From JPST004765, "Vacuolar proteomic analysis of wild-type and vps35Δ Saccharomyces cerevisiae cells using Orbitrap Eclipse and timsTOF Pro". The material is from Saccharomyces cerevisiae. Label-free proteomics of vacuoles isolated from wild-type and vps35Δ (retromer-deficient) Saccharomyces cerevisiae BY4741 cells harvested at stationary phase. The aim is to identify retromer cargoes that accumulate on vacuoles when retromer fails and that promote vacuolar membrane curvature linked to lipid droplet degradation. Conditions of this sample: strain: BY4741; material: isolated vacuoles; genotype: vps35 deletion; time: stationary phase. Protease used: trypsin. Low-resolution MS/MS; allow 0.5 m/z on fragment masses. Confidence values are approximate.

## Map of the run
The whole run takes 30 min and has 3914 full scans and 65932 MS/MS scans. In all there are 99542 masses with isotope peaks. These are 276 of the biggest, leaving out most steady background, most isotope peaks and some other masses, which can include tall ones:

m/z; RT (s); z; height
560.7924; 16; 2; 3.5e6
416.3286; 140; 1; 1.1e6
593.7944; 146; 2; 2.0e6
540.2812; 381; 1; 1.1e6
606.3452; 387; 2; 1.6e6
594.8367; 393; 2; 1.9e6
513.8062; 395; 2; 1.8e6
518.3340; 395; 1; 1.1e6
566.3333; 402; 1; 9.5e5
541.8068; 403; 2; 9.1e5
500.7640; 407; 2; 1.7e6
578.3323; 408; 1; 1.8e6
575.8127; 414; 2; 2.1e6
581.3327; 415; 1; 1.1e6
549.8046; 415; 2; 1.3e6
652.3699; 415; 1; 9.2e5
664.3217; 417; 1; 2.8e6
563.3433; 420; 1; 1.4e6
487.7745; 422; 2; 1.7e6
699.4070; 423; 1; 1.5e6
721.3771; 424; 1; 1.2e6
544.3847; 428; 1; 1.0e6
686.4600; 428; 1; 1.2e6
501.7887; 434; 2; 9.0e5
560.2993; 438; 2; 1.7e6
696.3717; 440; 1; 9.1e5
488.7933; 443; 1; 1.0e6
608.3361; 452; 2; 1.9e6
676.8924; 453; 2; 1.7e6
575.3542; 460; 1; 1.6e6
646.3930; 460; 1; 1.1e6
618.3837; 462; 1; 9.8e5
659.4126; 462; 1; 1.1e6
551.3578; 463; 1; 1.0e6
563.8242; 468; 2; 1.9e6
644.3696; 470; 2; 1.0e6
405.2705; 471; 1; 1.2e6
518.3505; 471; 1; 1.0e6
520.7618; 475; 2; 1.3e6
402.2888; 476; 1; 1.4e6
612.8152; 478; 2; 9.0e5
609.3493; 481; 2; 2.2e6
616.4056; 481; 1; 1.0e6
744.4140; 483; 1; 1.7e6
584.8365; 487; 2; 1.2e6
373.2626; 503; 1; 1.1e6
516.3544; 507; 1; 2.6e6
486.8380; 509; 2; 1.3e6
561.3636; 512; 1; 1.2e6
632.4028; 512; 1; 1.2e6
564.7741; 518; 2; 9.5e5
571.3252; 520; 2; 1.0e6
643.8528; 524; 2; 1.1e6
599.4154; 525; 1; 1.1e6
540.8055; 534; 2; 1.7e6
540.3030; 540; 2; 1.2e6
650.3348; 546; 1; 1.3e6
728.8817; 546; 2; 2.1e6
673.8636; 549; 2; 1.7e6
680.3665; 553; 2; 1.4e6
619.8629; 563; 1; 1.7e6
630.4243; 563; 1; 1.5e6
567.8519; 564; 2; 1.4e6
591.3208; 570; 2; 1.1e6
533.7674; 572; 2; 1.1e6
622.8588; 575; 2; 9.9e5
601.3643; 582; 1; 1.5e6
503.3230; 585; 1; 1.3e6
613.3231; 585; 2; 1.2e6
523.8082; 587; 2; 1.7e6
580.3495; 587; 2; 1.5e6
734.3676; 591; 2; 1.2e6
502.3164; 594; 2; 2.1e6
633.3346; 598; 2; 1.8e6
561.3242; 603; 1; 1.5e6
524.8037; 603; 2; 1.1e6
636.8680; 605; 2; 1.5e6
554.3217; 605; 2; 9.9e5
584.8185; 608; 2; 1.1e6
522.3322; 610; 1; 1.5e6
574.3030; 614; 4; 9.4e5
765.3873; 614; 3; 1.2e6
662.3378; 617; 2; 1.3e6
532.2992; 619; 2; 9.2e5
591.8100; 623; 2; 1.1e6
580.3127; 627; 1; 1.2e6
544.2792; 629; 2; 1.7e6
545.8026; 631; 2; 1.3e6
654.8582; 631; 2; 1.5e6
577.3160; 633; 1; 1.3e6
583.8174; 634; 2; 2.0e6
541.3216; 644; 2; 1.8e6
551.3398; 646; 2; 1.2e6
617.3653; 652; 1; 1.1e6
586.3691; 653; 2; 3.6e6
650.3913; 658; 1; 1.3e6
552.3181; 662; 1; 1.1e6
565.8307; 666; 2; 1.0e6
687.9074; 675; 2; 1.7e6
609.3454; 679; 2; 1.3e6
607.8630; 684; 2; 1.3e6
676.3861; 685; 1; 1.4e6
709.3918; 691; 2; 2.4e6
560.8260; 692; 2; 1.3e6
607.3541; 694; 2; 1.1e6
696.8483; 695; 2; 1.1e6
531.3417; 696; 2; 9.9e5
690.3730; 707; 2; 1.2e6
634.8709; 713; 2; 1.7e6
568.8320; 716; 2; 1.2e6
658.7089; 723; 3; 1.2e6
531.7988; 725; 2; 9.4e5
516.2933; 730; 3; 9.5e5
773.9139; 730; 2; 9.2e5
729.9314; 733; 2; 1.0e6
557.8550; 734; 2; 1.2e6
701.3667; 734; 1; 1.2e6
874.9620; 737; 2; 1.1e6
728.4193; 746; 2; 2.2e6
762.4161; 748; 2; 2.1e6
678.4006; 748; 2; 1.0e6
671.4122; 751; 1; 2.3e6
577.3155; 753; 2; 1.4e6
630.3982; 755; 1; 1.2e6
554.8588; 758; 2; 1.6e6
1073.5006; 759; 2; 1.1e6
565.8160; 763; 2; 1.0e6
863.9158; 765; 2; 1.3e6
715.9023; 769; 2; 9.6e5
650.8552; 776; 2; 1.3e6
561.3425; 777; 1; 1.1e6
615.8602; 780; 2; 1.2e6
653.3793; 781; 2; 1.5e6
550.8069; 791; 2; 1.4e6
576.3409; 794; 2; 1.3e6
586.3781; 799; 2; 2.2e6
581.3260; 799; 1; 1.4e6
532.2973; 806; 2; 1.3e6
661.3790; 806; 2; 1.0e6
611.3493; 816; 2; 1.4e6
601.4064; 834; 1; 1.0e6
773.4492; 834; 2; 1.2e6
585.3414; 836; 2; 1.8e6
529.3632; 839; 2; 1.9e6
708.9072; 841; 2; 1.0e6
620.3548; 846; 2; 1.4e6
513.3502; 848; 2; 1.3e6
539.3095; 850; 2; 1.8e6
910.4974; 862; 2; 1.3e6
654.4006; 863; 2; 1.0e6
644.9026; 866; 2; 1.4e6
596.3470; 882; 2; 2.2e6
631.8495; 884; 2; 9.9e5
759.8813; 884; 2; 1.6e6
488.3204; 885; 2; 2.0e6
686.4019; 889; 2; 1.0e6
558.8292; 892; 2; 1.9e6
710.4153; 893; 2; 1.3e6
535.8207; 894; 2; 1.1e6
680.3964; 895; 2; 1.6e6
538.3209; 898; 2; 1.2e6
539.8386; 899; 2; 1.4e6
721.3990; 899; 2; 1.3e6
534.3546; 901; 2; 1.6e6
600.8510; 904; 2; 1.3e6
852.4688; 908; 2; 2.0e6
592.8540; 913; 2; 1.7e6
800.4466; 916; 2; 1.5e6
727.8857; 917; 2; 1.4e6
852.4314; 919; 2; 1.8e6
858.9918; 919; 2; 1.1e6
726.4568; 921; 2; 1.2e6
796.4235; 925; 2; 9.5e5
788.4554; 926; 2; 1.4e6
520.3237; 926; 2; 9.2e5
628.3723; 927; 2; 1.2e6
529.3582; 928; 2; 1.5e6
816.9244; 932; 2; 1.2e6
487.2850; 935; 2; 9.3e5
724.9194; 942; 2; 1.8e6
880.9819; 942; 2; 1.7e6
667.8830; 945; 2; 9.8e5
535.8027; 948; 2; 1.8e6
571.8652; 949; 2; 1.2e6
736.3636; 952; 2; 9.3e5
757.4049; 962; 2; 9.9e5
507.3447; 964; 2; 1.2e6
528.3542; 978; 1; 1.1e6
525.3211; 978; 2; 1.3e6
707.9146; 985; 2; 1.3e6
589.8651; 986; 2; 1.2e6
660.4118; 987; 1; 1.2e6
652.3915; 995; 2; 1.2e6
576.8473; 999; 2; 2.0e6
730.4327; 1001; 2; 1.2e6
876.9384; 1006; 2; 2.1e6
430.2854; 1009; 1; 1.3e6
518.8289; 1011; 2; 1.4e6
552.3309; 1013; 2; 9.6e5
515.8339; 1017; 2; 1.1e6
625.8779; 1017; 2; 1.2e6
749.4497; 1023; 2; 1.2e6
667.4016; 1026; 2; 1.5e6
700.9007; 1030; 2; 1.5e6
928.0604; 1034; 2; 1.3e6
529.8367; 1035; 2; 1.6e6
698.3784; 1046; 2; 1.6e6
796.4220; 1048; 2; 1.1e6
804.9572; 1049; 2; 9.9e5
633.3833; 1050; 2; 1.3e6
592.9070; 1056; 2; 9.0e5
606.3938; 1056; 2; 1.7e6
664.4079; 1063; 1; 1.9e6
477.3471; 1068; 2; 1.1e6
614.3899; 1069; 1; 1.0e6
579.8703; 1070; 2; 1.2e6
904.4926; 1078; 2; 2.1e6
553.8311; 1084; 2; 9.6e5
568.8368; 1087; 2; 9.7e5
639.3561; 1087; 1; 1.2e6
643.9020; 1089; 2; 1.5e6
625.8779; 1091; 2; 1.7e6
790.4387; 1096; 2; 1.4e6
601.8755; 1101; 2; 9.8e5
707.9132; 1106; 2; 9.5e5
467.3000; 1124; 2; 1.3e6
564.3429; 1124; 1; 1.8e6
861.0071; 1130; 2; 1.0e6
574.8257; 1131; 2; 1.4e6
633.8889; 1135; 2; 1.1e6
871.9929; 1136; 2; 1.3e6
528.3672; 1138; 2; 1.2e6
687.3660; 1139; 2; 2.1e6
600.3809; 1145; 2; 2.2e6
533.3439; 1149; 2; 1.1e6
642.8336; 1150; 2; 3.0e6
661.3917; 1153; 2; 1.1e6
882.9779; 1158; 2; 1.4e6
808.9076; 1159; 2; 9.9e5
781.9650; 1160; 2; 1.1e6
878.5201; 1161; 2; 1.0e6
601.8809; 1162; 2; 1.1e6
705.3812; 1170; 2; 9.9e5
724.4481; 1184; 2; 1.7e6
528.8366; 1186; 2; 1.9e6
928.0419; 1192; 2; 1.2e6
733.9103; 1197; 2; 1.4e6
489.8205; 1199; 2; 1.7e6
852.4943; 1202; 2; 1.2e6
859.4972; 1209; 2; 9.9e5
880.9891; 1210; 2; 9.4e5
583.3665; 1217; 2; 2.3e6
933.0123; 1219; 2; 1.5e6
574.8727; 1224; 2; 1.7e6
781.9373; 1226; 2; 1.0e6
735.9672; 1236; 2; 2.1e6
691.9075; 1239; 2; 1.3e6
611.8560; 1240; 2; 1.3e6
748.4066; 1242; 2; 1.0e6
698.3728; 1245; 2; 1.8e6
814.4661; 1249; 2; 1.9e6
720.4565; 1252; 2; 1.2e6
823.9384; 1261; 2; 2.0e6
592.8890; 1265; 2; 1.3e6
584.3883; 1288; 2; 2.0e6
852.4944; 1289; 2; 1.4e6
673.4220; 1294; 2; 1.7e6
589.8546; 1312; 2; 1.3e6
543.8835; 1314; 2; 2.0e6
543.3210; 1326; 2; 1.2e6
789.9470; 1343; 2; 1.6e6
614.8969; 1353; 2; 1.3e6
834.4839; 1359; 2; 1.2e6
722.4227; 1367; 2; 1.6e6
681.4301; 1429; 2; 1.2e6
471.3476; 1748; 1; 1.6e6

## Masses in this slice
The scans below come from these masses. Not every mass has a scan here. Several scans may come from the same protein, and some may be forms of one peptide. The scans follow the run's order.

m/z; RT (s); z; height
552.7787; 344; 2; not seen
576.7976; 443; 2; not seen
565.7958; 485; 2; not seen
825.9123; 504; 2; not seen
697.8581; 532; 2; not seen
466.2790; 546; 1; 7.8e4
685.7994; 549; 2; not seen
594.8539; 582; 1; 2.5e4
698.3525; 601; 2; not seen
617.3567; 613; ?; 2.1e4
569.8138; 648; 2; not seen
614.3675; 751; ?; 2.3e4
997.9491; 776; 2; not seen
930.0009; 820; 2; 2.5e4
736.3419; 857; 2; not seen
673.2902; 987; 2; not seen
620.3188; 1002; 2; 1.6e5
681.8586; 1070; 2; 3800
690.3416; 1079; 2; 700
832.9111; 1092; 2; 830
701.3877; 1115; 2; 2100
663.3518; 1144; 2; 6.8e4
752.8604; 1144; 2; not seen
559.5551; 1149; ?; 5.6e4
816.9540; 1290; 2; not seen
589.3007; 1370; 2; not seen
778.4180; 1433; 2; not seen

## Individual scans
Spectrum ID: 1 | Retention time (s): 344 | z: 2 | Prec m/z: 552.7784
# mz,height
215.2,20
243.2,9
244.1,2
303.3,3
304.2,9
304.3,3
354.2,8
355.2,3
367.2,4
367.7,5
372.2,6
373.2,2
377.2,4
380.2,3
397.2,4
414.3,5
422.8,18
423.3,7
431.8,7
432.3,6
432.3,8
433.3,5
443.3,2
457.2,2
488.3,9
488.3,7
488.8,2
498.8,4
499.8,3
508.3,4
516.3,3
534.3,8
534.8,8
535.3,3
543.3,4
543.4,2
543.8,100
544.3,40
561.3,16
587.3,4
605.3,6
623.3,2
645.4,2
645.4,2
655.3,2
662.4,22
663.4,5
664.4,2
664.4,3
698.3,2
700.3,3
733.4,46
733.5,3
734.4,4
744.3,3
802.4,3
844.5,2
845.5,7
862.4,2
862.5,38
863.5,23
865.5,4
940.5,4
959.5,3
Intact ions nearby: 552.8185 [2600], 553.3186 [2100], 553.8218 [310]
Peptide matches:
  EIEATEERK, 0.99
From: Coatomer subunit delta (RET2, P43621)
Ion assignments: 303.3 [y2], 432.3 [y3], 561.3 [y4], 662.4 [y5], 733.4 [y6], 367.2 [y6++], 862.5 [y7], 431.8 [y7++], 488.3 [y8++], 243.2 [b2], 372.2 [b3], 443.3 [b4], 802.4 [b7], 414.3 [y3-H2O], 543.3 [y4-H2O], 844.5 [y7-H2O], 845.5 [y7-NH3], 422.8 [y7-H2O++], 354.2 [b3-H2O], 655.3 [b6-H2O], 940.5 [b8-H2O], 215.2 [a2], 516.3 [a5], 543.8 [precursor-H2O++], 663.4 [y5 isotope], 863.5 [y7 isotope]

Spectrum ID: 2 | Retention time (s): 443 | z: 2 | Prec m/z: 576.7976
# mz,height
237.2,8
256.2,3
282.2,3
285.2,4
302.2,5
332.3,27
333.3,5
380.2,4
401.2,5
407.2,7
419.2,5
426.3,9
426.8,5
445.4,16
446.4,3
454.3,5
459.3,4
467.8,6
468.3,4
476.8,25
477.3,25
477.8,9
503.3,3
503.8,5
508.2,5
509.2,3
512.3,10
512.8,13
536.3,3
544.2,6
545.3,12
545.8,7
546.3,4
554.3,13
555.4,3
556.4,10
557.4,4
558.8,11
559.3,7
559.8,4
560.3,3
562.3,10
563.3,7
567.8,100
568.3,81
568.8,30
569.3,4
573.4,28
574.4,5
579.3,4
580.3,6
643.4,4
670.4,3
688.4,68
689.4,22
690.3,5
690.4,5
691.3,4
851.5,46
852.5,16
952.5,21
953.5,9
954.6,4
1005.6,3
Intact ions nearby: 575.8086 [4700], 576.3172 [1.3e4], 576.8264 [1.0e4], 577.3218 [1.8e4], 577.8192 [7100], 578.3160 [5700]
Peptide matches:
  EATYDQIK[+57.0215]K, 0.70
From: Glyceraldehyde-3-phosphate dehydrogenase 1 (TDH1, P00360), if the peptide is right
Ion assignments: 332.3 [y2], 445.4 [y3], 573.4 [y4], 688.4 [y5], 851.5 [y6], 426.3 [y6++], 952.5 [y7], 476.8 [y7++], 512.3 [y8++], 302.2 [b3], 580.3 [b5], 556.4 [y4-NH3], 670.4 [y5-H2O], 1005.6 [y8-H2O], 562.3 [b5-H2O], 567.8 [precursor-H2O++], 446.4 [y3 isotope], 557.4 [y4-NH3 isotope], 574.4 [y4 isotope], 689.4 [y5 isotope], 852.5 [y6 isotope], 953.5 [y7 isotope]

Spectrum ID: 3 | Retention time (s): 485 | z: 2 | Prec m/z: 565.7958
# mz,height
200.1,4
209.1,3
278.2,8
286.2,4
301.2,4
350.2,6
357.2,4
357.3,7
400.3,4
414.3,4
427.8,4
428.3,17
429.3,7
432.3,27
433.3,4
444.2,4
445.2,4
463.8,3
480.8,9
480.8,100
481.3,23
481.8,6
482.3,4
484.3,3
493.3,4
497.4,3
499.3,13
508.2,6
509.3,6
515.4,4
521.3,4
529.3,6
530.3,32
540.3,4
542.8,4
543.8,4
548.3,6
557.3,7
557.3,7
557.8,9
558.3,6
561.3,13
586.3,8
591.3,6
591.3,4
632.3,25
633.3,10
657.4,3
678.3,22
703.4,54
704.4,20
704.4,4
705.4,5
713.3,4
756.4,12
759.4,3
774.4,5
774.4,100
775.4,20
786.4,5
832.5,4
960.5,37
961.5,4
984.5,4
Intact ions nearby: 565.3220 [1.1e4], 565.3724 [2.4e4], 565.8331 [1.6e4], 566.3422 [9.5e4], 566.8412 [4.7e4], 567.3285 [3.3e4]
Peptide matches:
  AVK[+58.0055]AAAEGPMK, 0.75
From: Glyceraldehyde-3-phosphate dehydrogenase 1 (TDH1, P00360), if the peptide is right
Ion assignments: 278.2 [y2], 432.3 [y4], 561.3 [y5], 632.3 [y6], 703.4 [y7], 774.4 [y8], 960.5 [y9], 480.8 [y9++], 530.3 [y10++], 428.3 [b4], 499.3 [b5], 756.4 [b8], 984.5 [b10], 414.3 [y4-H2O], 481.3 [b5-H2O], 400.3 [a4], 429.3 [b4 isotope], 433.3 [y4 isotope], 633.3 [y6 isotope], 704.4 [y7 isotope], 775.4 [y8 isotope], 961.5 [y9 isotope]

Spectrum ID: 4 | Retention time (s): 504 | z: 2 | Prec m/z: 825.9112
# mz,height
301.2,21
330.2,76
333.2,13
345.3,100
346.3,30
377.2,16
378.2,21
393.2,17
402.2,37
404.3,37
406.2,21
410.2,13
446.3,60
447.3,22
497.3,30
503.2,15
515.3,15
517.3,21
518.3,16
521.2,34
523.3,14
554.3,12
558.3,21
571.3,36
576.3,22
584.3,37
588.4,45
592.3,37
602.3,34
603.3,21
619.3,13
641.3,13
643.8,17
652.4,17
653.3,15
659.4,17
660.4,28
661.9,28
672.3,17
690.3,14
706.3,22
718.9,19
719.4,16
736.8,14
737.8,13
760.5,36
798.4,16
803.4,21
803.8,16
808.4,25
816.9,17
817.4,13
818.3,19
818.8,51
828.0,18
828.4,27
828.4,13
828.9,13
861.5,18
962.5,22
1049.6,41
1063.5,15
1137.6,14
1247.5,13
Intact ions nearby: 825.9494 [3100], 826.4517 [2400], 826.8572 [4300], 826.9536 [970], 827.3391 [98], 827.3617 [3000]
Peptide matches:
  TLDGQSSTTTAAATPTK, 0.99
From: Small ribosomal subunit protein uS2m (MRP4, P32902)
Ion assignments: 345.3 [y3], 446.3 [y4], 517.3 [y5], 588.4 [y6], 659.4 [y7], 760.5 [y8], 861.5 [y9], 962.5 [y10], 1049.6 [y11], 718.9 [y15++], 330.2 [b3], 515.3 [b5], 602.3 [b6], 1063.5 [b11], 497.3 [b5-H2O], 584.3 [b6-H2O], 672.3 [b7-NH3], 816.9 [precursor-H2O++], 447.3 [y4 isotope]

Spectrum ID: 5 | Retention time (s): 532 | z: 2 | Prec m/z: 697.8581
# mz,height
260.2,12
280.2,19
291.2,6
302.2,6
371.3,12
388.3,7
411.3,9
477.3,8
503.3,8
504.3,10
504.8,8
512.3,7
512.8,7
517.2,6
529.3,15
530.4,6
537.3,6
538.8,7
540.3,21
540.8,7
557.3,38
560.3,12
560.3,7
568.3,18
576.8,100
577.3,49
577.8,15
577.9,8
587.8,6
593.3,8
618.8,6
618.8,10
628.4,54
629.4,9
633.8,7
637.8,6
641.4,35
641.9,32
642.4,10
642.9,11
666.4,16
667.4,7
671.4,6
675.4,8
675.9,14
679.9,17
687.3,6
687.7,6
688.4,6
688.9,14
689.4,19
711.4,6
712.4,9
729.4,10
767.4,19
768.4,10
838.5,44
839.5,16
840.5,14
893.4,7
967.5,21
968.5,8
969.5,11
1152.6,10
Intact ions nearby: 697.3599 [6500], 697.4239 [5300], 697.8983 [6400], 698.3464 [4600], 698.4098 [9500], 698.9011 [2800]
Peptide matches:
  LEK[+57.0215]EATYDQIK, 0.75
From: Glyceraldehyde-3-phosphate dehydrogenase 1 (TDH1, P00360), if the peptide is right
Ion assignments: 260.2 [y2], 388.3 [y3], 503.3 [y4], 666.4 [y5], 767.4 [y6], 838.5 [y7], 967.5 [y8], 1152.6 [y9], 576.8 [y9++], 641.4 [y10++], 557.3 [b4], 628.4 [b5], 729.4 [b6], 504.3 [b8++], 371.3 [y3-NH3], 411.3 [b3-NH3], 540.3 [b4-NH3], 711.4 [b6-H2O], 712.4 [b6-NH3], 529.3 [a4], 688.9 [precursor-H2O++], 629.4 [b5 isotope], 667.4 [y5 isotope], 768.4 [y6 isotope], 839.5 [y7 isotope], 968.5 [y8 isotope]

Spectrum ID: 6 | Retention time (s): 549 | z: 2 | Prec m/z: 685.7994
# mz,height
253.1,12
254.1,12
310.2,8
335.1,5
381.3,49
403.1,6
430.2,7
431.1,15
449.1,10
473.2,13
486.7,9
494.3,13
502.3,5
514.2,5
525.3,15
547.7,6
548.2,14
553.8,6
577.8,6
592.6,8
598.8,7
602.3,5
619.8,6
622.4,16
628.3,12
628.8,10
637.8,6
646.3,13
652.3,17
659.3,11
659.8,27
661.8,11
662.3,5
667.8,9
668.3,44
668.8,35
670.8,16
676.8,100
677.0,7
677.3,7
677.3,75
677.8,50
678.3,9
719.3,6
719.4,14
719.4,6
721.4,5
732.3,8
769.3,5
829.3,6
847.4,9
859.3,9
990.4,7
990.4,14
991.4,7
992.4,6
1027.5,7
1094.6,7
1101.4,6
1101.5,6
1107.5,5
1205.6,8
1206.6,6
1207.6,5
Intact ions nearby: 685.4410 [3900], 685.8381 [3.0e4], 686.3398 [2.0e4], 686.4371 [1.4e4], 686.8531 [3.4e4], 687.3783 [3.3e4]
Peptide matches: unknown

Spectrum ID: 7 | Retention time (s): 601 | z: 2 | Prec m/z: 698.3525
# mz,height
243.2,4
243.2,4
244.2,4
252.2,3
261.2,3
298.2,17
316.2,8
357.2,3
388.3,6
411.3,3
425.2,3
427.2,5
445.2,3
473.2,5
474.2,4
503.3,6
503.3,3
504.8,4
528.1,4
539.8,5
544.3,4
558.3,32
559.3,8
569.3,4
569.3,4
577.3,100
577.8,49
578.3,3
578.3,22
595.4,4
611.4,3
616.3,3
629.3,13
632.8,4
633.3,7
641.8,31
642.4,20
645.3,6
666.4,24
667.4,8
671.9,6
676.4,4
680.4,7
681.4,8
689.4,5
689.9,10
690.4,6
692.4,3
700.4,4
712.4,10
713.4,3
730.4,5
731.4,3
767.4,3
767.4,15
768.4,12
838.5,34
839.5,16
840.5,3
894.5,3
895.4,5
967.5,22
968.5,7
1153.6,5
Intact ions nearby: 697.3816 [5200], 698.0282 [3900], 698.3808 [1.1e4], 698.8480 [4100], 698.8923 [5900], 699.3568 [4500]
Peptide matches:
  LEK[+58.0055]EATYDQIK, 0.75
From: Glyceraldehyde-3-phosphate dehydrogenase 1 (TDH1, P00360), if the peptide is right
Ion assignments: 388.3 [y3], 503.3 [y4], 666.4 [y5], 767.4 [y6], 838.5 [y7], 967.5 [y8], 1153.6 [y9], 577.3 [y9++], 641.8 [y10++], 558.3 [b4], 629.3 [b5], 730.4 [b6], 411.3 [b3-H2O], 611.4 [b5-H2O], 712.4 [b6-H2O], 689.4 [precursor-H2O++], 559.3 [b4 isotope], 667.4 [y5 isotope], 731.4 [b6 isotope], 839.5 [y7 isotope], 968.5 [y8 isotope]

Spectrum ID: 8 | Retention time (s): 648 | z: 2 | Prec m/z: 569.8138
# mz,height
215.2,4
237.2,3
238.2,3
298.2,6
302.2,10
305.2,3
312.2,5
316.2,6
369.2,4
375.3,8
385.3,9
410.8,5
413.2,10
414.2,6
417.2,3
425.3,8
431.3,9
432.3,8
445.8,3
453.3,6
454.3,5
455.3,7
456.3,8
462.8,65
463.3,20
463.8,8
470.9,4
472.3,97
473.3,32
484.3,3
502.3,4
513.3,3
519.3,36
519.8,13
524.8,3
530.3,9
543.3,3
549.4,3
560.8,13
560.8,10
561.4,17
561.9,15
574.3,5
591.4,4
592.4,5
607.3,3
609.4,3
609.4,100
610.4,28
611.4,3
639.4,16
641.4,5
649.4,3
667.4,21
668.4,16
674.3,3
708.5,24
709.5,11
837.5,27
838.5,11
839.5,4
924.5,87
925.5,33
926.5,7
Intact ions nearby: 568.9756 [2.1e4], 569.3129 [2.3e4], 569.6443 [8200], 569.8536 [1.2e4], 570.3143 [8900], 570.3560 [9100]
Peptide matches:
  TLSEVHPSLR, 0.99
From: Uncharacterized transporter YDR338C (YDR338C, Q05497)
Ion assignments: 375.3 [y3], 472.3 [y4], 609.4 [y5], 305.2 [y5++], 708.5 [y6], 837.5 [y7], 924.5 [y8], 462.8 [y8++], 519.3 [y9++], 215.2 [b2], 302.2 [b3], 431.3 [b4], 530.3 [b5], 667.4 [b6], 455.3 [y4-NH3], 591.4 [y5-H2O], 592.4 [y5-NH3], 413.2 [b4-H2O], 649.4 [b6-H2O], 502.3 [a5], 639.4 [a6], 560.8 [precursor-H2O++], 473.3 [y4 isotope], 610.4 [y5 isotope], 709.5 [y6 isotope], 838.5 [y7 isotope], 925.5 [y8 isotope]

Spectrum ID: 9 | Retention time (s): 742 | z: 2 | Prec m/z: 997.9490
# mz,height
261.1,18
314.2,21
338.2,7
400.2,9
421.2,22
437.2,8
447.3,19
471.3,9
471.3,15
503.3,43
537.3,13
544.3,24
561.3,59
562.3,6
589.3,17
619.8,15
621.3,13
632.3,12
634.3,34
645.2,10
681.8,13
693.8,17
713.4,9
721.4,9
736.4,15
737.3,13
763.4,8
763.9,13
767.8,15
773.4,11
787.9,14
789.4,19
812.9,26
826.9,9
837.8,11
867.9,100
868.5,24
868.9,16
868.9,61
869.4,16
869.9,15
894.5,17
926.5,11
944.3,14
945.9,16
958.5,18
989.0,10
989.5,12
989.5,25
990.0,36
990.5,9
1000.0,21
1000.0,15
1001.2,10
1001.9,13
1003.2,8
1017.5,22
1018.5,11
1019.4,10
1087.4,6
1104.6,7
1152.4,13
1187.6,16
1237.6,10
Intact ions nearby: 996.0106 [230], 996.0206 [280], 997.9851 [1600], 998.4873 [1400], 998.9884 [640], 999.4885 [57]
Peptide matches:
  MEPIYEQSGNGDINNGTR, 0.99
From: Oleate-activated transcription factor 1 (OAF1, P39720)
Ion assignments: 447.3 [y4], 561.3 [y5], 789.4 [y7], 1104.6 [y11], 867.9 [y16++], 261.1 [b2], 471.3 [b4], 634.3 [b5], 763.4 [b6], 544.3 [y5-NH3], 1087.4 [y11-NH3], 1017.5 [y10 or b9-H2O], 989.0 [precursor-H2O++], 562.3 [y5 isotope]

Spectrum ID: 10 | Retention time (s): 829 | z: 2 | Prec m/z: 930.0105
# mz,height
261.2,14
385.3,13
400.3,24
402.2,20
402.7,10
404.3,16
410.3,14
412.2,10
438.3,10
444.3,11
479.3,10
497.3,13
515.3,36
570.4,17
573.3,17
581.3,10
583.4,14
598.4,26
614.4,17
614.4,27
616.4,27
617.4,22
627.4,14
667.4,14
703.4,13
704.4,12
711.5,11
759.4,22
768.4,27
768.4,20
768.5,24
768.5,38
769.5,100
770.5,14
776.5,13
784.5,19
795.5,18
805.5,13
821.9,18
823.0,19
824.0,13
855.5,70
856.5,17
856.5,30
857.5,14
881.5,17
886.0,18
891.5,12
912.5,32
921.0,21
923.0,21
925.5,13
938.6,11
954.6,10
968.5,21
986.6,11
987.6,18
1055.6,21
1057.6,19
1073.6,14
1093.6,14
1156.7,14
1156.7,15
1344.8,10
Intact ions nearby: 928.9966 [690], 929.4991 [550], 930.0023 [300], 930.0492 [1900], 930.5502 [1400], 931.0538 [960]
Peptide matches:
  ITQTATSTTVSGPPVGTLK, 0.99
From: Pentafunctional AROM polypeptide (ARO1, P08566)
Ion assignments: 614.4 [y6], 711.5 [y7], 768.5 [y8], 855.5 [y9], 954.6 [y10], 1055.6 [y11], 1156.7 [y12], 1344.8 [y14], 823.0 [y17++], 444.3 [b4], 515.3 [b5], 616.4 [b6], 703.4 [b7], 400.3 [y4-H2O], 497.3 [b5-H2O], 598.4 [b6-H2O], 986.6 [b10-H2O], 987.6 [b10-NH3], 1073.6 [b11-H2O], 776.5 [a8], 921.0 [precursor-H2O++], 856.5 [y9 isotope]

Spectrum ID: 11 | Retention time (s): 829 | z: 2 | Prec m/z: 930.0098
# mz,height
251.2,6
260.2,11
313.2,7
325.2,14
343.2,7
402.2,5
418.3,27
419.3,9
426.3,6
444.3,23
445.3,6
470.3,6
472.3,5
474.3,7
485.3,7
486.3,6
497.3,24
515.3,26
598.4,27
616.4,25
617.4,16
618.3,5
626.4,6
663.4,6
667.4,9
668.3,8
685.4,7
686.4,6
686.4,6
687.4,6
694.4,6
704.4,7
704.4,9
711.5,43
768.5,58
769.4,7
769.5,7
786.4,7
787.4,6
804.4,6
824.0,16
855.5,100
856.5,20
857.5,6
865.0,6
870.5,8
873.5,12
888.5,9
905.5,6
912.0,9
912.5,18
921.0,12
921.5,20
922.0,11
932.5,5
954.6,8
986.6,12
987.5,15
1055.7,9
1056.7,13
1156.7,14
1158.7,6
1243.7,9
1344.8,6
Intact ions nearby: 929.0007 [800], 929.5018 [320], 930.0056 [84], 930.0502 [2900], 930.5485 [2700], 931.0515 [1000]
The same precursor as scan 10 and at about the same time. Shared peaks include that scan's b6, y7, y8, y9, y10, y11, y12 and y14.
Peptide matches:
  ITQTATSTTVSGPPVGTLK, 0.99
From: Pentafunctional AROM polypeptide (ARO1, P08566)
Ion assignments: 260.2 [y2], 418.3 [y4], 711.5 [y7], 768.5 [y8], 855.5 [y9], 954.6 [y10], 1055.7 [y11], 1156.7 [y12], 1243.7 [y13], 1344.8 [y14], 873.5 [y18++], 444.3 [b4], 515.3 [b5], 616.4 [b6], 804.4 [b8], 905.5 [b9], 694.4 [y7-NH3], 325.2 [b3-H2O], 426.3 [b4-H2O], 497.3 [b5-H2O], 598.4 [b6-H2O], 685.4 [b7-H2O], 786.4 [b8-H2O], 888.5 [b9-NH3], 986.6 [b10-H2O], 987.5 [b10-NH3], 921.0 [precursor-H2O++], 419.3 [y4 isotope], 445.3 [b4 isotope], 769.4 [y8 isotope], 856.5 [y9 isotope]

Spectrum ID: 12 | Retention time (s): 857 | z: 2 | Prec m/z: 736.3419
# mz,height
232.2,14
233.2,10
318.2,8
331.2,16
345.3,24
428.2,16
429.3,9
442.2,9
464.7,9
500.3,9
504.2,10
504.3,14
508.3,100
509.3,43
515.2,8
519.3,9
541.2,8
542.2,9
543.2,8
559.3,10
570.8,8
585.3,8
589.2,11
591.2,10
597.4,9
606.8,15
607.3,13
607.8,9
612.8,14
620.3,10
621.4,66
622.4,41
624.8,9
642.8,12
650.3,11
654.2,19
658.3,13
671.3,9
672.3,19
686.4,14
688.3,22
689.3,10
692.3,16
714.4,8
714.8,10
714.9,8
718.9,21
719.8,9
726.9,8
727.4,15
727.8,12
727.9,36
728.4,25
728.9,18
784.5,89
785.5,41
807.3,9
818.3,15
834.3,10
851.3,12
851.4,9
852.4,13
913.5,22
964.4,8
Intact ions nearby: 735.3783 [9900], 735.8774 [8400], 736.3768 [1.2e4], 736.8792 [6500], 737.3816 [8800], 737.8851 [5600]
Peptide matches:
  TGGDNNEYIYIGR, 0.99
From: Accumulation of dyads protein 2 (ADY2, P25613)
Ion assignments: 232.2 [y2], 345.3 [y3], 508.3 [y4], 621.4 [y5], 784.5 [y6], 913.5 [y7], 331.2 [b4], 559.3 [b6], 688.3 [b7], 851.3 [b8], 964.4 [b9], 428.2 [b5-NH3], 541.2 [b6-H2O], 542.2 [b6-NH3], 671.3 [b7-NH3], 834.3 [b8-NH3], 727.4 [precursor-H2O++], 509.3 [y4 isotope], 689.3 [b7 isotope], 785.5 [y6 isotope]

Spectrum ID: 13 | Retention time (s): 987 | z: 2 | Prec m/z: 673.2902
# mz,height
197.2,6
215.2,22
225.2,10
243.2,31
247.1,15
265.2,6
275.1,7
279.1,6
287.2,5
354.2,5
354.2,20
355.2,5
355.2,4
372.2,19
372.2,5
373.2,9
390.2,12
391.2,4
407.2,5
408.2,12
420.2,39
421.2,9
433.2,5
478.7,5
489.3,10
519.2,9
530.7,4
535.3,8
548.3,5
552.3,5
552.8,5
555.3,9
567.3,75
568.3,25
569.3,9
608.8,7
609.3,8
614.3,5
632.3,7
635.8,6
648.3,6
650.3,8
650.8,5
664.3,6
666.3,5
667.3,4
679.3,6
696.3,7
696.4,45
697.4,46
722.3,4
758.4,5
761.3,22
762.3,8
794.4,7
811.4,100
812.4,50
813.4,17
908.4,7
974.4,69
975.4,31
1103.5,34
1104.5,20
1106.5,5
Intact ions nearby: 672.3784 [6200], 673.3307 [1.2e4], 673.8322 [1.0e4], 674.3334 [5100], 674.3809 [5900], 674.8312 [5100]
Peptide matches:
  ELEYDEFMNR, 0.99
From: Uncharacterized transporter YDR338C (YDR338C, Q05497)
Ion assignments: 420.2 [y3], 567.3 [y4], 696.4 [y5], 811.4 [y6], 974.4 [y7], 1103.5 [y8], 552.3 [y8++], 608.8 [y9++], 243.2 [b2], 372.2 [b3], 535.3 [b4], 650.3 [b5], 679.3 [y5-NH3], 794.4 [y6-NH3], 225.2 [b2-H2O], 354.2 [b3-H2O], 632.3 [b5-H2O], 761.3 [b6-H2O], 908.4 [b7-H2O], 215.2 [a2], 664.3 [precursor-H2O++], 421.2 [y3 isotope], 568.3 [y4 isotope], 762.3 [b6-H2O isotope], 812.4 [y6 isotope], 975.4 [y7 isotope], 1104.5 [y8 isotope]

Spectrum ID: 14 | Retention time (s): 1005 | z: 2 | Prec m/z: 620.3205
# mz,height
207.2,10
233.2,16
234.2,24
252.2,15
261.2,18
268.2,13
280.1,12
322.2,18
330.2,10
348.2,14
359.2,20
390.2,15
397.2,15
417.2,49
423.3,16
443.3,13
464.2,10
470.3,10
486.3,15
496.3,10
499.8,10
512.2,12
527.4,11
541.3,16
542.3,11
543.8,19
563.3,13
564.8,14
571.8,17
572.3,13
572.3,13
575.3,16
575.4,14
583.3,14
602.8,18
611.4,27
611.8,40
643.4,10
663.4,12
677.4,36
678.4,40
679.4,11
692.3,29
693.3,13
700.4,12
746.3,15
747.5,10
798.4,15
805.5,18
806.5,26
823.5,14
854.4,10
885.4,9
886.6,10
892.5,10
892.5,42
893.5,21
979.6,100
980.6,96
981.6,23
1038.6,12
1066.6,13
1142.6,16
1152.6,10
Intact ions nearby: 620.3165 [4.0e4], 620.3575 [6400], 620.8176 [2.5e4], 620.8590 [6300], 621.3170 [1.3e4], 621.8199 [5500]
Peptide matches:
  PYSSQELFLR, 0.99
From: Small ribosomal subunit protein uS2m (MRP4, P32902)
Ion assignments: 677.4 [y5], 805.5 [y6], 892.5 [y7], 979.6 [y8], 1142.6 [y9], 571.8 [y9++], 261.2 [b2], 348.2 [b3], 563.3 [b5], 692.3 [b6], 330.2 [b3-H2O], 233.2 [a2], 417.2 [b4-H2O or y3-H2O], 611.4 [precursor-H2O++], 693.3 [b6 isotope], 893.5 [y7 isotope]

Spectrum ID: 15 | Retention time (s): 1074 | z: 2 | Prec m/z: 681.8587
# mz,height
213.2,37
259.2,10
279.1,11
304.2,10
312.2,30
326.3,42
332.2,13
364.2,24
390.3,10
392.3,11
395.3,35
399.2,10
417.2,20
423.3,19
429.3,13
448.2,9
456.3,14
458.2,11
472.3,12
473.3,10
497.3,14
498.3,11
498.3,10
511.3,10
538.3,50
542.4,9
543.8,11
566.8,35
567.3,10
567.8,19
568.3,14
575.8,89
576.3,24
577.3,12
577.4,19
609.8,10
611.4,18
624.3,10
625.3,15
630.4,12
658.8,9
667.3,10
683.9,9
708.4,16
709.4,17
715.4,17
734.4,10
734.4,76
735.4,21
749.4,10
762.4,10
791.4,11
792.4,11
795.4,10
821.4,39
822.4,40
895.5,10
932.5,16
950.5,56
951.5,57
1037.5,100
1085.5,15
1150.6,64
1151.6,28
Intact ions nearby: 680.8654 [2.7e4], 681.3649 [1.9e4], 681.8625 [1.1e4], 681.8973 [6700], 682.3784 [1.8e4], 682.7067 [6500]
Peptide matches:
  LVLSESPVDFEK, 0.99
From: Mediator of RNA polymerase II transcription subunit 16 (SIN4, P32259)
Ion assignments: 423.3 [y3], 538.3 [y4], 734.4 [y6], 821.4 [y7], 950.5 [y8], 1037.5 [y9], 1150.6 [y10], 575.8 [y10++], 625.3 [y11++], 213.2 [b2], 326.3 [b3], 542.4 [b5], 259.2 [y2-NH3], 932.5 [y8-H2O], 395.3 [b4-H2O], 611.4 [b6-H2O], 708.4 [b7-H2O], 735.4 [y6 isotope], 1151.6 [y10 isotope]

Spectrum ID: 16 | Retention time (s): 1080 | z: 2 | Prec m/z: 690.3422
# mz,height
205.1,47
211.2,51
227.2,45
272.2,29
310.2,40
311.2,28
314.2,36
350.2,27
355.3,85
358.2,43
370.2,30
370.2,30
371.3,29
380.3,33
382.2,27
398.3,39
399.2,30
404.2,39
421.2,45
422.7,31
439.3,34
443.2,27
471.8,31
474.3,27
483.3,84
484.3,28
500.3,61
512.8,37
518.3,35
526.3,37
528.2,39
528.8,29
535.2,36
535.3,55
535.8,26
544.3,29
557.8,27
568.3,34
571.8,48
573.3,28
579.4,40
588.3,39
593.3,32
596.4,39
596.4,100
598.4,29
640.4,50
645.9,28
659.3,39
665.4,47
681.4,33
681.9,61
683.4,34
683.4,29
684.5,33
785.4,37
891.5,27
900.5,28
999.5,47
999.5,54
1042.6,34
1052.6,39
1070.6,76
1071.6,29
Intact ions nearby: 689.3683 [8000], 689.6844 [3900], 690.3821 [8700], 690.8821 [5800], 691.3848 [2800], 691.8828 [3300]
Peptide matches:
  LLQGALSSDGGAFGS, 0.99
From: Vacuolar protein sorting-associated protein 68 (VPS68, Q12016)
Ion assignments: 310.2 [y3], 227.2 [b2], 355.3 [b3], 483.3 [b5], 596.4 [b6], 683.4 [b7], 999.5 [b11], 1070.6 [b12], 579.4 [b6-NH3], 665.4 [b7-H2O], 1052.6 [b12-H2O], 681.4 [precursor-H2O++], 484.3 [b5 isotope], 1071.6 [b12 isotope]

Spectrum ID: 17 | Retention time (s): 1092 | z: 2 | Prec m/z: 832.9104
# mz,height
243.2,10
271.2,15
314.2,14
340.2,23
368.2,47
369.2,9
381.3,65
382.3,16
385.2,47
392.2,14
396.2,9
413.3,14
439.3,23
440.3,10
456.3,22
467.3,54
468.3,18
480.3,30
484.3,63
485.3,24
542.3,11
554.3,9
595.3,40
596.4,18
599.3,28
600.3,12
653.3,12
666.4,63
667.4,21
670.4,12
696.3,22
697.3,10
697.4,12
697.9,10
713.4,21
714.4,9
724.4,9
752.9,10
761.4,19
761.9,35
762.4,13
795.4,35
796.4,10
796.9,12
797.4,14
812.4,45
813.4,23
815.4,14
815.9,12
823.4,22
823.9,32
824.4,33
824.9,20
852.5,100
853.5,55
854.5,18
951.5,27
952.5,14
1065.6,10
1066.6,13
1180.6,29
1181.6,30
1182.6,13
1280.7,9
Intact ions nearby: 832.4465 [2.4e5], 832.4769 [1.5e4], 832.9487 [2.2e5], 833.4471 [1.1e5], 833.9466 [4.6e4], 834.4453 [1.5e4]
Peptide matches: unidentified

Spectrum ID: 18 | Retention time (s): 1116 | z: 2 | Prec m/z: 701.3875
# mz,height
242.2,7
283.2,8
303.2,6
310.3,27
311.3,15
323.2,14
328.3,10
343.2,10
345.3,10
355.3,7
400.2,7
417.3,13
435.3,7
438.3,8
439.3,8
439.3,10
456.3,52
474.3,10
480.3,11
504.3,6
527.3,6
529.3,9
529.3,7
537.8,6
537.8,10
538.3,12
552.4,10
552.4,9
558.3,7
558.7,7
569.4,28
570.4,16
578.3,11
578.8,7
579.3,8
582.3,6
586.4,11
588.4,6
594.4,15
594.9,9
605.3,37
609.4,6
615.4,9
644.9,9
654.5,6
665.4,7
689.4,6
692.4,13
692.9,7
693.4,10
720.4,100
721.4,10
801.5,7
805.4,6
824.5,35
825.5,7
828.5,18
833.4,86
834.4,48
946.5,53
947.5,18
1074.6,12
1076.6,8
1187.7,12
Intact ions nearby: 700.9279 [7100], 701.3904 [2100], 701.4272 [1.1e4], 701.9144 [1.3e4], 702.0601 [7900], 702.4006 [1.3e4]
Peptide matches:
  ITLQLLDTSNQR, 0.99
From: Mediator of RNA polymerase II transcription subunit 16 (SIN4, P32259)
Ion assignments: 303.2 [y2], 417.3 [y3], 504.3 [y4], 605.3 [y5], 720.4 [y6], 833.4 [y7], 946.5 [y8], 1074.6 [y9], 537.8 [y9++], 1187.7 [y10], 594.4 [y10++], 644.9 [y11++], 328.3 [b3], 456.3 [b4], 569.4 [b5], 400.2 [y3-NH3], 588.4 [y5-NH3], 310.3 [b3-H2O], 438.3 [b4-H2O], 439.3 [b4-NH3], 552.4 [b5-NH3], 665.4 [b6-NH3], 654.5 [a6], 692.4 [precursor-H2O++], 721.4 [y6 isotope], 834.4 [y7 isotope], 947.5 [y8 isotope]

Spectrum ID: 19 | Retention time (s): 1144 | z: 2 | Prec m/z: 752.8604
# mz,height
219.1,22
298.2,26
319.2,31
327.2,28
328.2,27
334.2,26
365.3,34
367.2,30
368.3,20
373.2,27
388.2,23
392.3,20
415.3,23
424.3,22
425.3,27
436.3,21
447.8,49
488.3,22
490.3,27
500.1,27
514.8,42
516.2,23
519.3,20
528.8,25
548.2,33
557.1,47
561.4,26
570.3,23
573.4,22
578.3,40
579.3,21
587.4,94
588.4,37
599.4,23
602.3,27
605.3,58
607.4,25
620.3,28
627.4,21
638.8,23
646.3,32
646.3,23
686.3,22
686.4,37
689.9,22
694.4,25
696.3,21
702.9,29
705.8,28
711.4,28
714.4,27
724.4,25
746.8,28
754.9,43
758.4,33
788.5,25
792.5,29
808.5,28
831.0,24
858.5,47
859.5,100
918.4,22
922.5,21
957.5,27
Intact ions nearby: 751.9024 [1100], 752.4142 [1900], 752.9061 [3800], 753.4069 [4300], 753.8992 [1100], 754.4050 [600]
Peptide matches:
  VDMSDVGDVPMALR, 0.99
From: Bud site selection protein 6 (BUD6, P41697)
Ion assignments: 490.3 [y4], 587.4 [y5], 686.4 [y6], 858.5 [y8], 957.5 [y9], 646.3 [y12++], 548.2 [b5], 918.4 [b9], 570.3 [y5-NH3], 415.3 [b4-H2O], 588.4 [y5 isotope]

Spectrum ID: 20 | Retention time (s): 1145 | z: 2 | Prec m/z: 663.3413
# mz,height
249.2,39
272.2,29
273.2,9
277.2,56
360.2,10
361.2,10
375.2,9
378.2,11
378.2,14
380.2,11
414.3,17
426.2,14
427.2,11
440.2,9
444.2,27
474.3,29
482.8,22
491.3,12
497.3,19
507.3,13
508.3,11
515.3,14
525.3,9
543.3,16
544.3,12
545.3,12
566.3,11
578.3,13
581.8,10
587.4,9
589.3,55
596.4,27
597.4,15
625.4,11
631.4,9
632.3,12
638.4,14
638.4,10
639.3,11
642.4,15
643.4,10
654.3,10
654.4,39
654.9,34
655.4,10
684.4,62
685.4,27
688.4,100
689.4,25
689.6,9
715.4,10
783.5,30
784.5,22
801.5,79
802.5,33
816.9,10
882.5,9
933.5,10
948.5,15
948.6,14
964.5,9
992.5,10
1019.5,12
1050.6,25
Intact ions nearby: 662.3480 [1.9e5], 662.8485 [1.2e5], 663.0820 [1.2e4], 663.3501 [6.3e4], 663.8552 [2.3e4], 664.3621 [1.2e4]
Peptide matches:
  FETFLVDVNNK, 0.99
From: Mediator of RNA polymerase II transcription subunit 16 (SIN4, P32259)
Ion assignments: 375.2 [y3], 474.3 [y4], 589.3 [y5], 688.4 [y6], 801.5 [y7], 948.5 [y8], 277.2 [b2], 378.2 [b3], 525.3 [b4], 638.4 [b5], 783.5 [y7-H2O], 360.2 [b3-H2O], 507.3 [b4-H2O], 933.5 [b8-H2O], 249.2 [a2], 497.3 [a4], 654.4 [precursor-H2O++], 689.4 [y6 isotope], 802.5 [y7 isotope]

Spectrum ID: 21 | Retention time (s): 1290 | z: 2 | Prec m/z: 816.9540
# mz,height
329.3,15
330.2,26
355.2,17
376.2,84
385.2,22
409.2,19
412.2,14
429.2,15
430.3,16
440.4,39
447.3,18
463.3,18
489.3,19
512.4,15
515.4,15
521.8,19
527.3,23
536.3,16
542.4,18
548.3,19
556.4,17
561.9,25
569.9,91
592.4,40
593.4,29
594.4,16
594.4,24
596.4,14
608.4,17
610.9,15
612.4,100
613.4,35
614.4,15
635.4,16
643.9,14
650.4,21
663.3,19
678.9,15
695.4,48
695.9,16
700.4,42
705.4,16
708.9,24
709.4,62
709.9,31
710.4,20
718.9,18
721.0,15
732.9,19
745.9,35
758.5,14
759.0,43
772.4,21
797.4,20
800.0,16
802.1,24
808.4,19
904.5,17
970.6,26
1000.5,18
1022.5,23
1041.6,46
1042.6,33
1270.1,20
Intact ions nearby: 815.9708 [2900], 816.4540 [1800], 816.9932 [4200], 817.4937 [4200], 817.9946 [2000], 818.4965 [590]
Peptide matches:
  KVVITAPSSSAPMFVV, 0.99
From: Glyceraldehyde-3-phosphate dehydrogenase 1 (TDH1, P00360)
Ion assignments: 592.4 [y5], 663.3 [y6], 440.4 [b4], 612.4 [b6], 709.4 [b7], 970.6 [b10], 1041.6 [b11], 569.9 [b12++], 613.4 [b6 isotope], 1042.6 [b11 isotope]

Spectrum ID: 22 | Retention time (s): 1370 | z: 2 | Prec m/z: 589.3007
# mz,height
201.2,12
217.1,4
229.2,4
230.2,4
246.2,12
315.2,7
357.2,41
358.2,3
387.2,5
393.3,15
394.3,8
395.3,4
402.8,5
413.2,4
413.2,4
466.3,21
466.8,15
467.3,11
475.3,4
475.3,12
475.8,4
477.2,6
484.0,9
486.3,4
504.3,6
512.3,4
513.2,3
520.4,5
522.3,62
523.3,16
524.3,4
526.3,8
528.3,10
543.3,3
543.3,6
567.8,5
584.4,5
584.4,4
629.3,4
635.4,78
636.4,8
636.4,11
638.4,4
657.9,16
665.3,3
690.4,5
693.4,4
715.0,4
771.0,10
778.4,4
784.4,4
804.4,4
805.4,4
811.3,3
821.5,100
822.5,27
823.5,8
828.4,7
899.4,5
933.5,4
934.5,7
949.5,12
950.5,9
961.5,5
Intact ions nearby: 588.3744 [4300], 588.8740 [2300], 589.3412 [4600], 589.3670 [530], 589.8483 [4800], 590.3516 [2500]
Peptide matches:
  DLQWLEFAR, 0.99
From: Mediator of RNA polymerase II transcription subunit 16 (SIN4, P32259)
Ion assignments: 246.2 [y2], 393.3 [y3], 522.3 [y4], 635.4 [y5], 821.5 [y6], 949.5 [y7], 475.3 [y7++], 357.2 [b3], 543.3 [b4], 504.3 [y4-H2O], 804.4 [y6-NH3], 466.3 [y7-H2O++], 526.3 [b4-NH3], 638.4 [b5-H2O], 201.2 [a2], 358.2 [b3 isotope], 523.3 [y4 isotope], 636.4 [y5 isotope], 822.5 [y6 isotope], 950.5 [y7 isotope]

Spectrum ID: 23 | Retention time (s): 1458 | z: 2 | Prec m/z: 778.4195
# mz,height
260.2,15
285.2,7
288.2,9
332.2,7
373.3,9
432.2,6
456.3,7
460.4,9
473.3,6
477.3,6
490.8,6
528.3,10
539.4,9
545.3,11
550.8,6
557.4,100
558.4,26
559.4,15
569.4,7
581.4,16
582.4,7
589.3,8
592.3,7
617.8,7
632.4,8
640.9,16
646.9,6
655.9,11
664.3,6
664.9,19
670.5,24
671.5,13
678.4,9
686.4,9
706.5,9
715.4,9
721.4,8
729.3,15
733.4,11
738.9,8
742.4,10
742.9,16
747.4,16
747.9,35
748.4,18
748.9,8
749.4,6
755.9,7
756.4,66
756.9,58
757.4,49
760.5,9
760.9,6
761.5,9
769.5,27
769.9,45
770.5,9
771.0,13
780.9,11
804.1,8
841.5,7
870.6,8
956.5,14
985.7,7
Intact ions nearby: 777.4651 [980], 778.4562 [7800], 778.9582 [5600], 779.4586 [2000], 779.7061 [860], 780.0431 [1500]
Peptide matches: not identified

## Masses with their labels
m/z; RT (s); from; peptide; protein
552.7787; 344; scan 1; EIEATEERK; RET2
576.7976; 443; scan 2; EATYDQIK[+57.0215]K (uncertain); TDH1, if the peptide is right
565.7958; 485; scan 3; AVK[+58.0055]AAAEGPMK (uncertain); TDH1, if the peptide is right
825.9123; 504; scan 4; TLDGQSSTTTAAATPTK; MRP4
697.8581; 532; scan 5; LEK[+57.0215]EATYDQIK (uncertain); TDH1, if the peptide is right
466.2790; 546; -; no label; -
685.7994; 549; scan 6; no label; -
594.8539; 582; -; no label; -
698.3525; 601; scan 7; LEK[+58.0055]EATYDQIK (uncertain); TDH1, if the peptide is right
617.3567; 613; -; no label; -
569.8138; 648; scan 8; TLSEVHPSLR; YDR338C
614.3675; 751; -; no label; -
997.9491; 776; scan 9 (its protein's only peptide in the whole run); MEPIYEQSGNGDINNGTR; OAF1 (rests on one peptide)
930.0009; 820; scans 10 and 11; ITQTATSTTVSGPPVGTLK; ARO1
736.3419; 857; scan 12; TGGDNNEYIYIGR; ADY2
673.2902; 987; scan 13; ELEYDEFMNR; YDR338C
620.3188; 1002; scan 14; PYSSQELFLR; MRP4
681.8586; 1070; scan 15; LVLSESPVDFEK; SIN4
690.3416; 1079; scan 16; LLQGALSSDGGAFGS; VPS68
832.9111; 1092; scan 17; no label; -
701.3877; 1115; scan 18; ITLQLLDTSNQR; SIN4
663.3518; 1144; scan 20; FETFLVDVNNK; SIN4
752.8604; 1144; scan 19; VDMSDVGDVPMALR; BUD6
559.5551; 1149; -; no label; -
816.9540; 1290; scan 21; KVVITAPSSSAPMFVV; TDH1
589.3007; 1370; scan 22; DLQWLEFAR; SIN4
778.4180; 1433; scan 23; no label; -

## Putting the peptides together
- Scans 4 and 14: 2 peptides of Small ribosomal subunit protein uS2m (MRP4, P32902). These scans cover residues 111-127 and 140-149 of its 394 residues.
- Scans 8 and 13: 2 peptides of Uncharacterized transporter YDR338C (YDR338C, Q05497). These scans cover residues 8-17 and 155-164 of its 695 residues.
- Scans 15, 18, 20 and 22: 4 peptides of Mediator of RNA polymerase II transcription subunit 16 (SIN4, P32259). These scans cover residues 263-274, 277-285 and 779-801 of its 974 residues.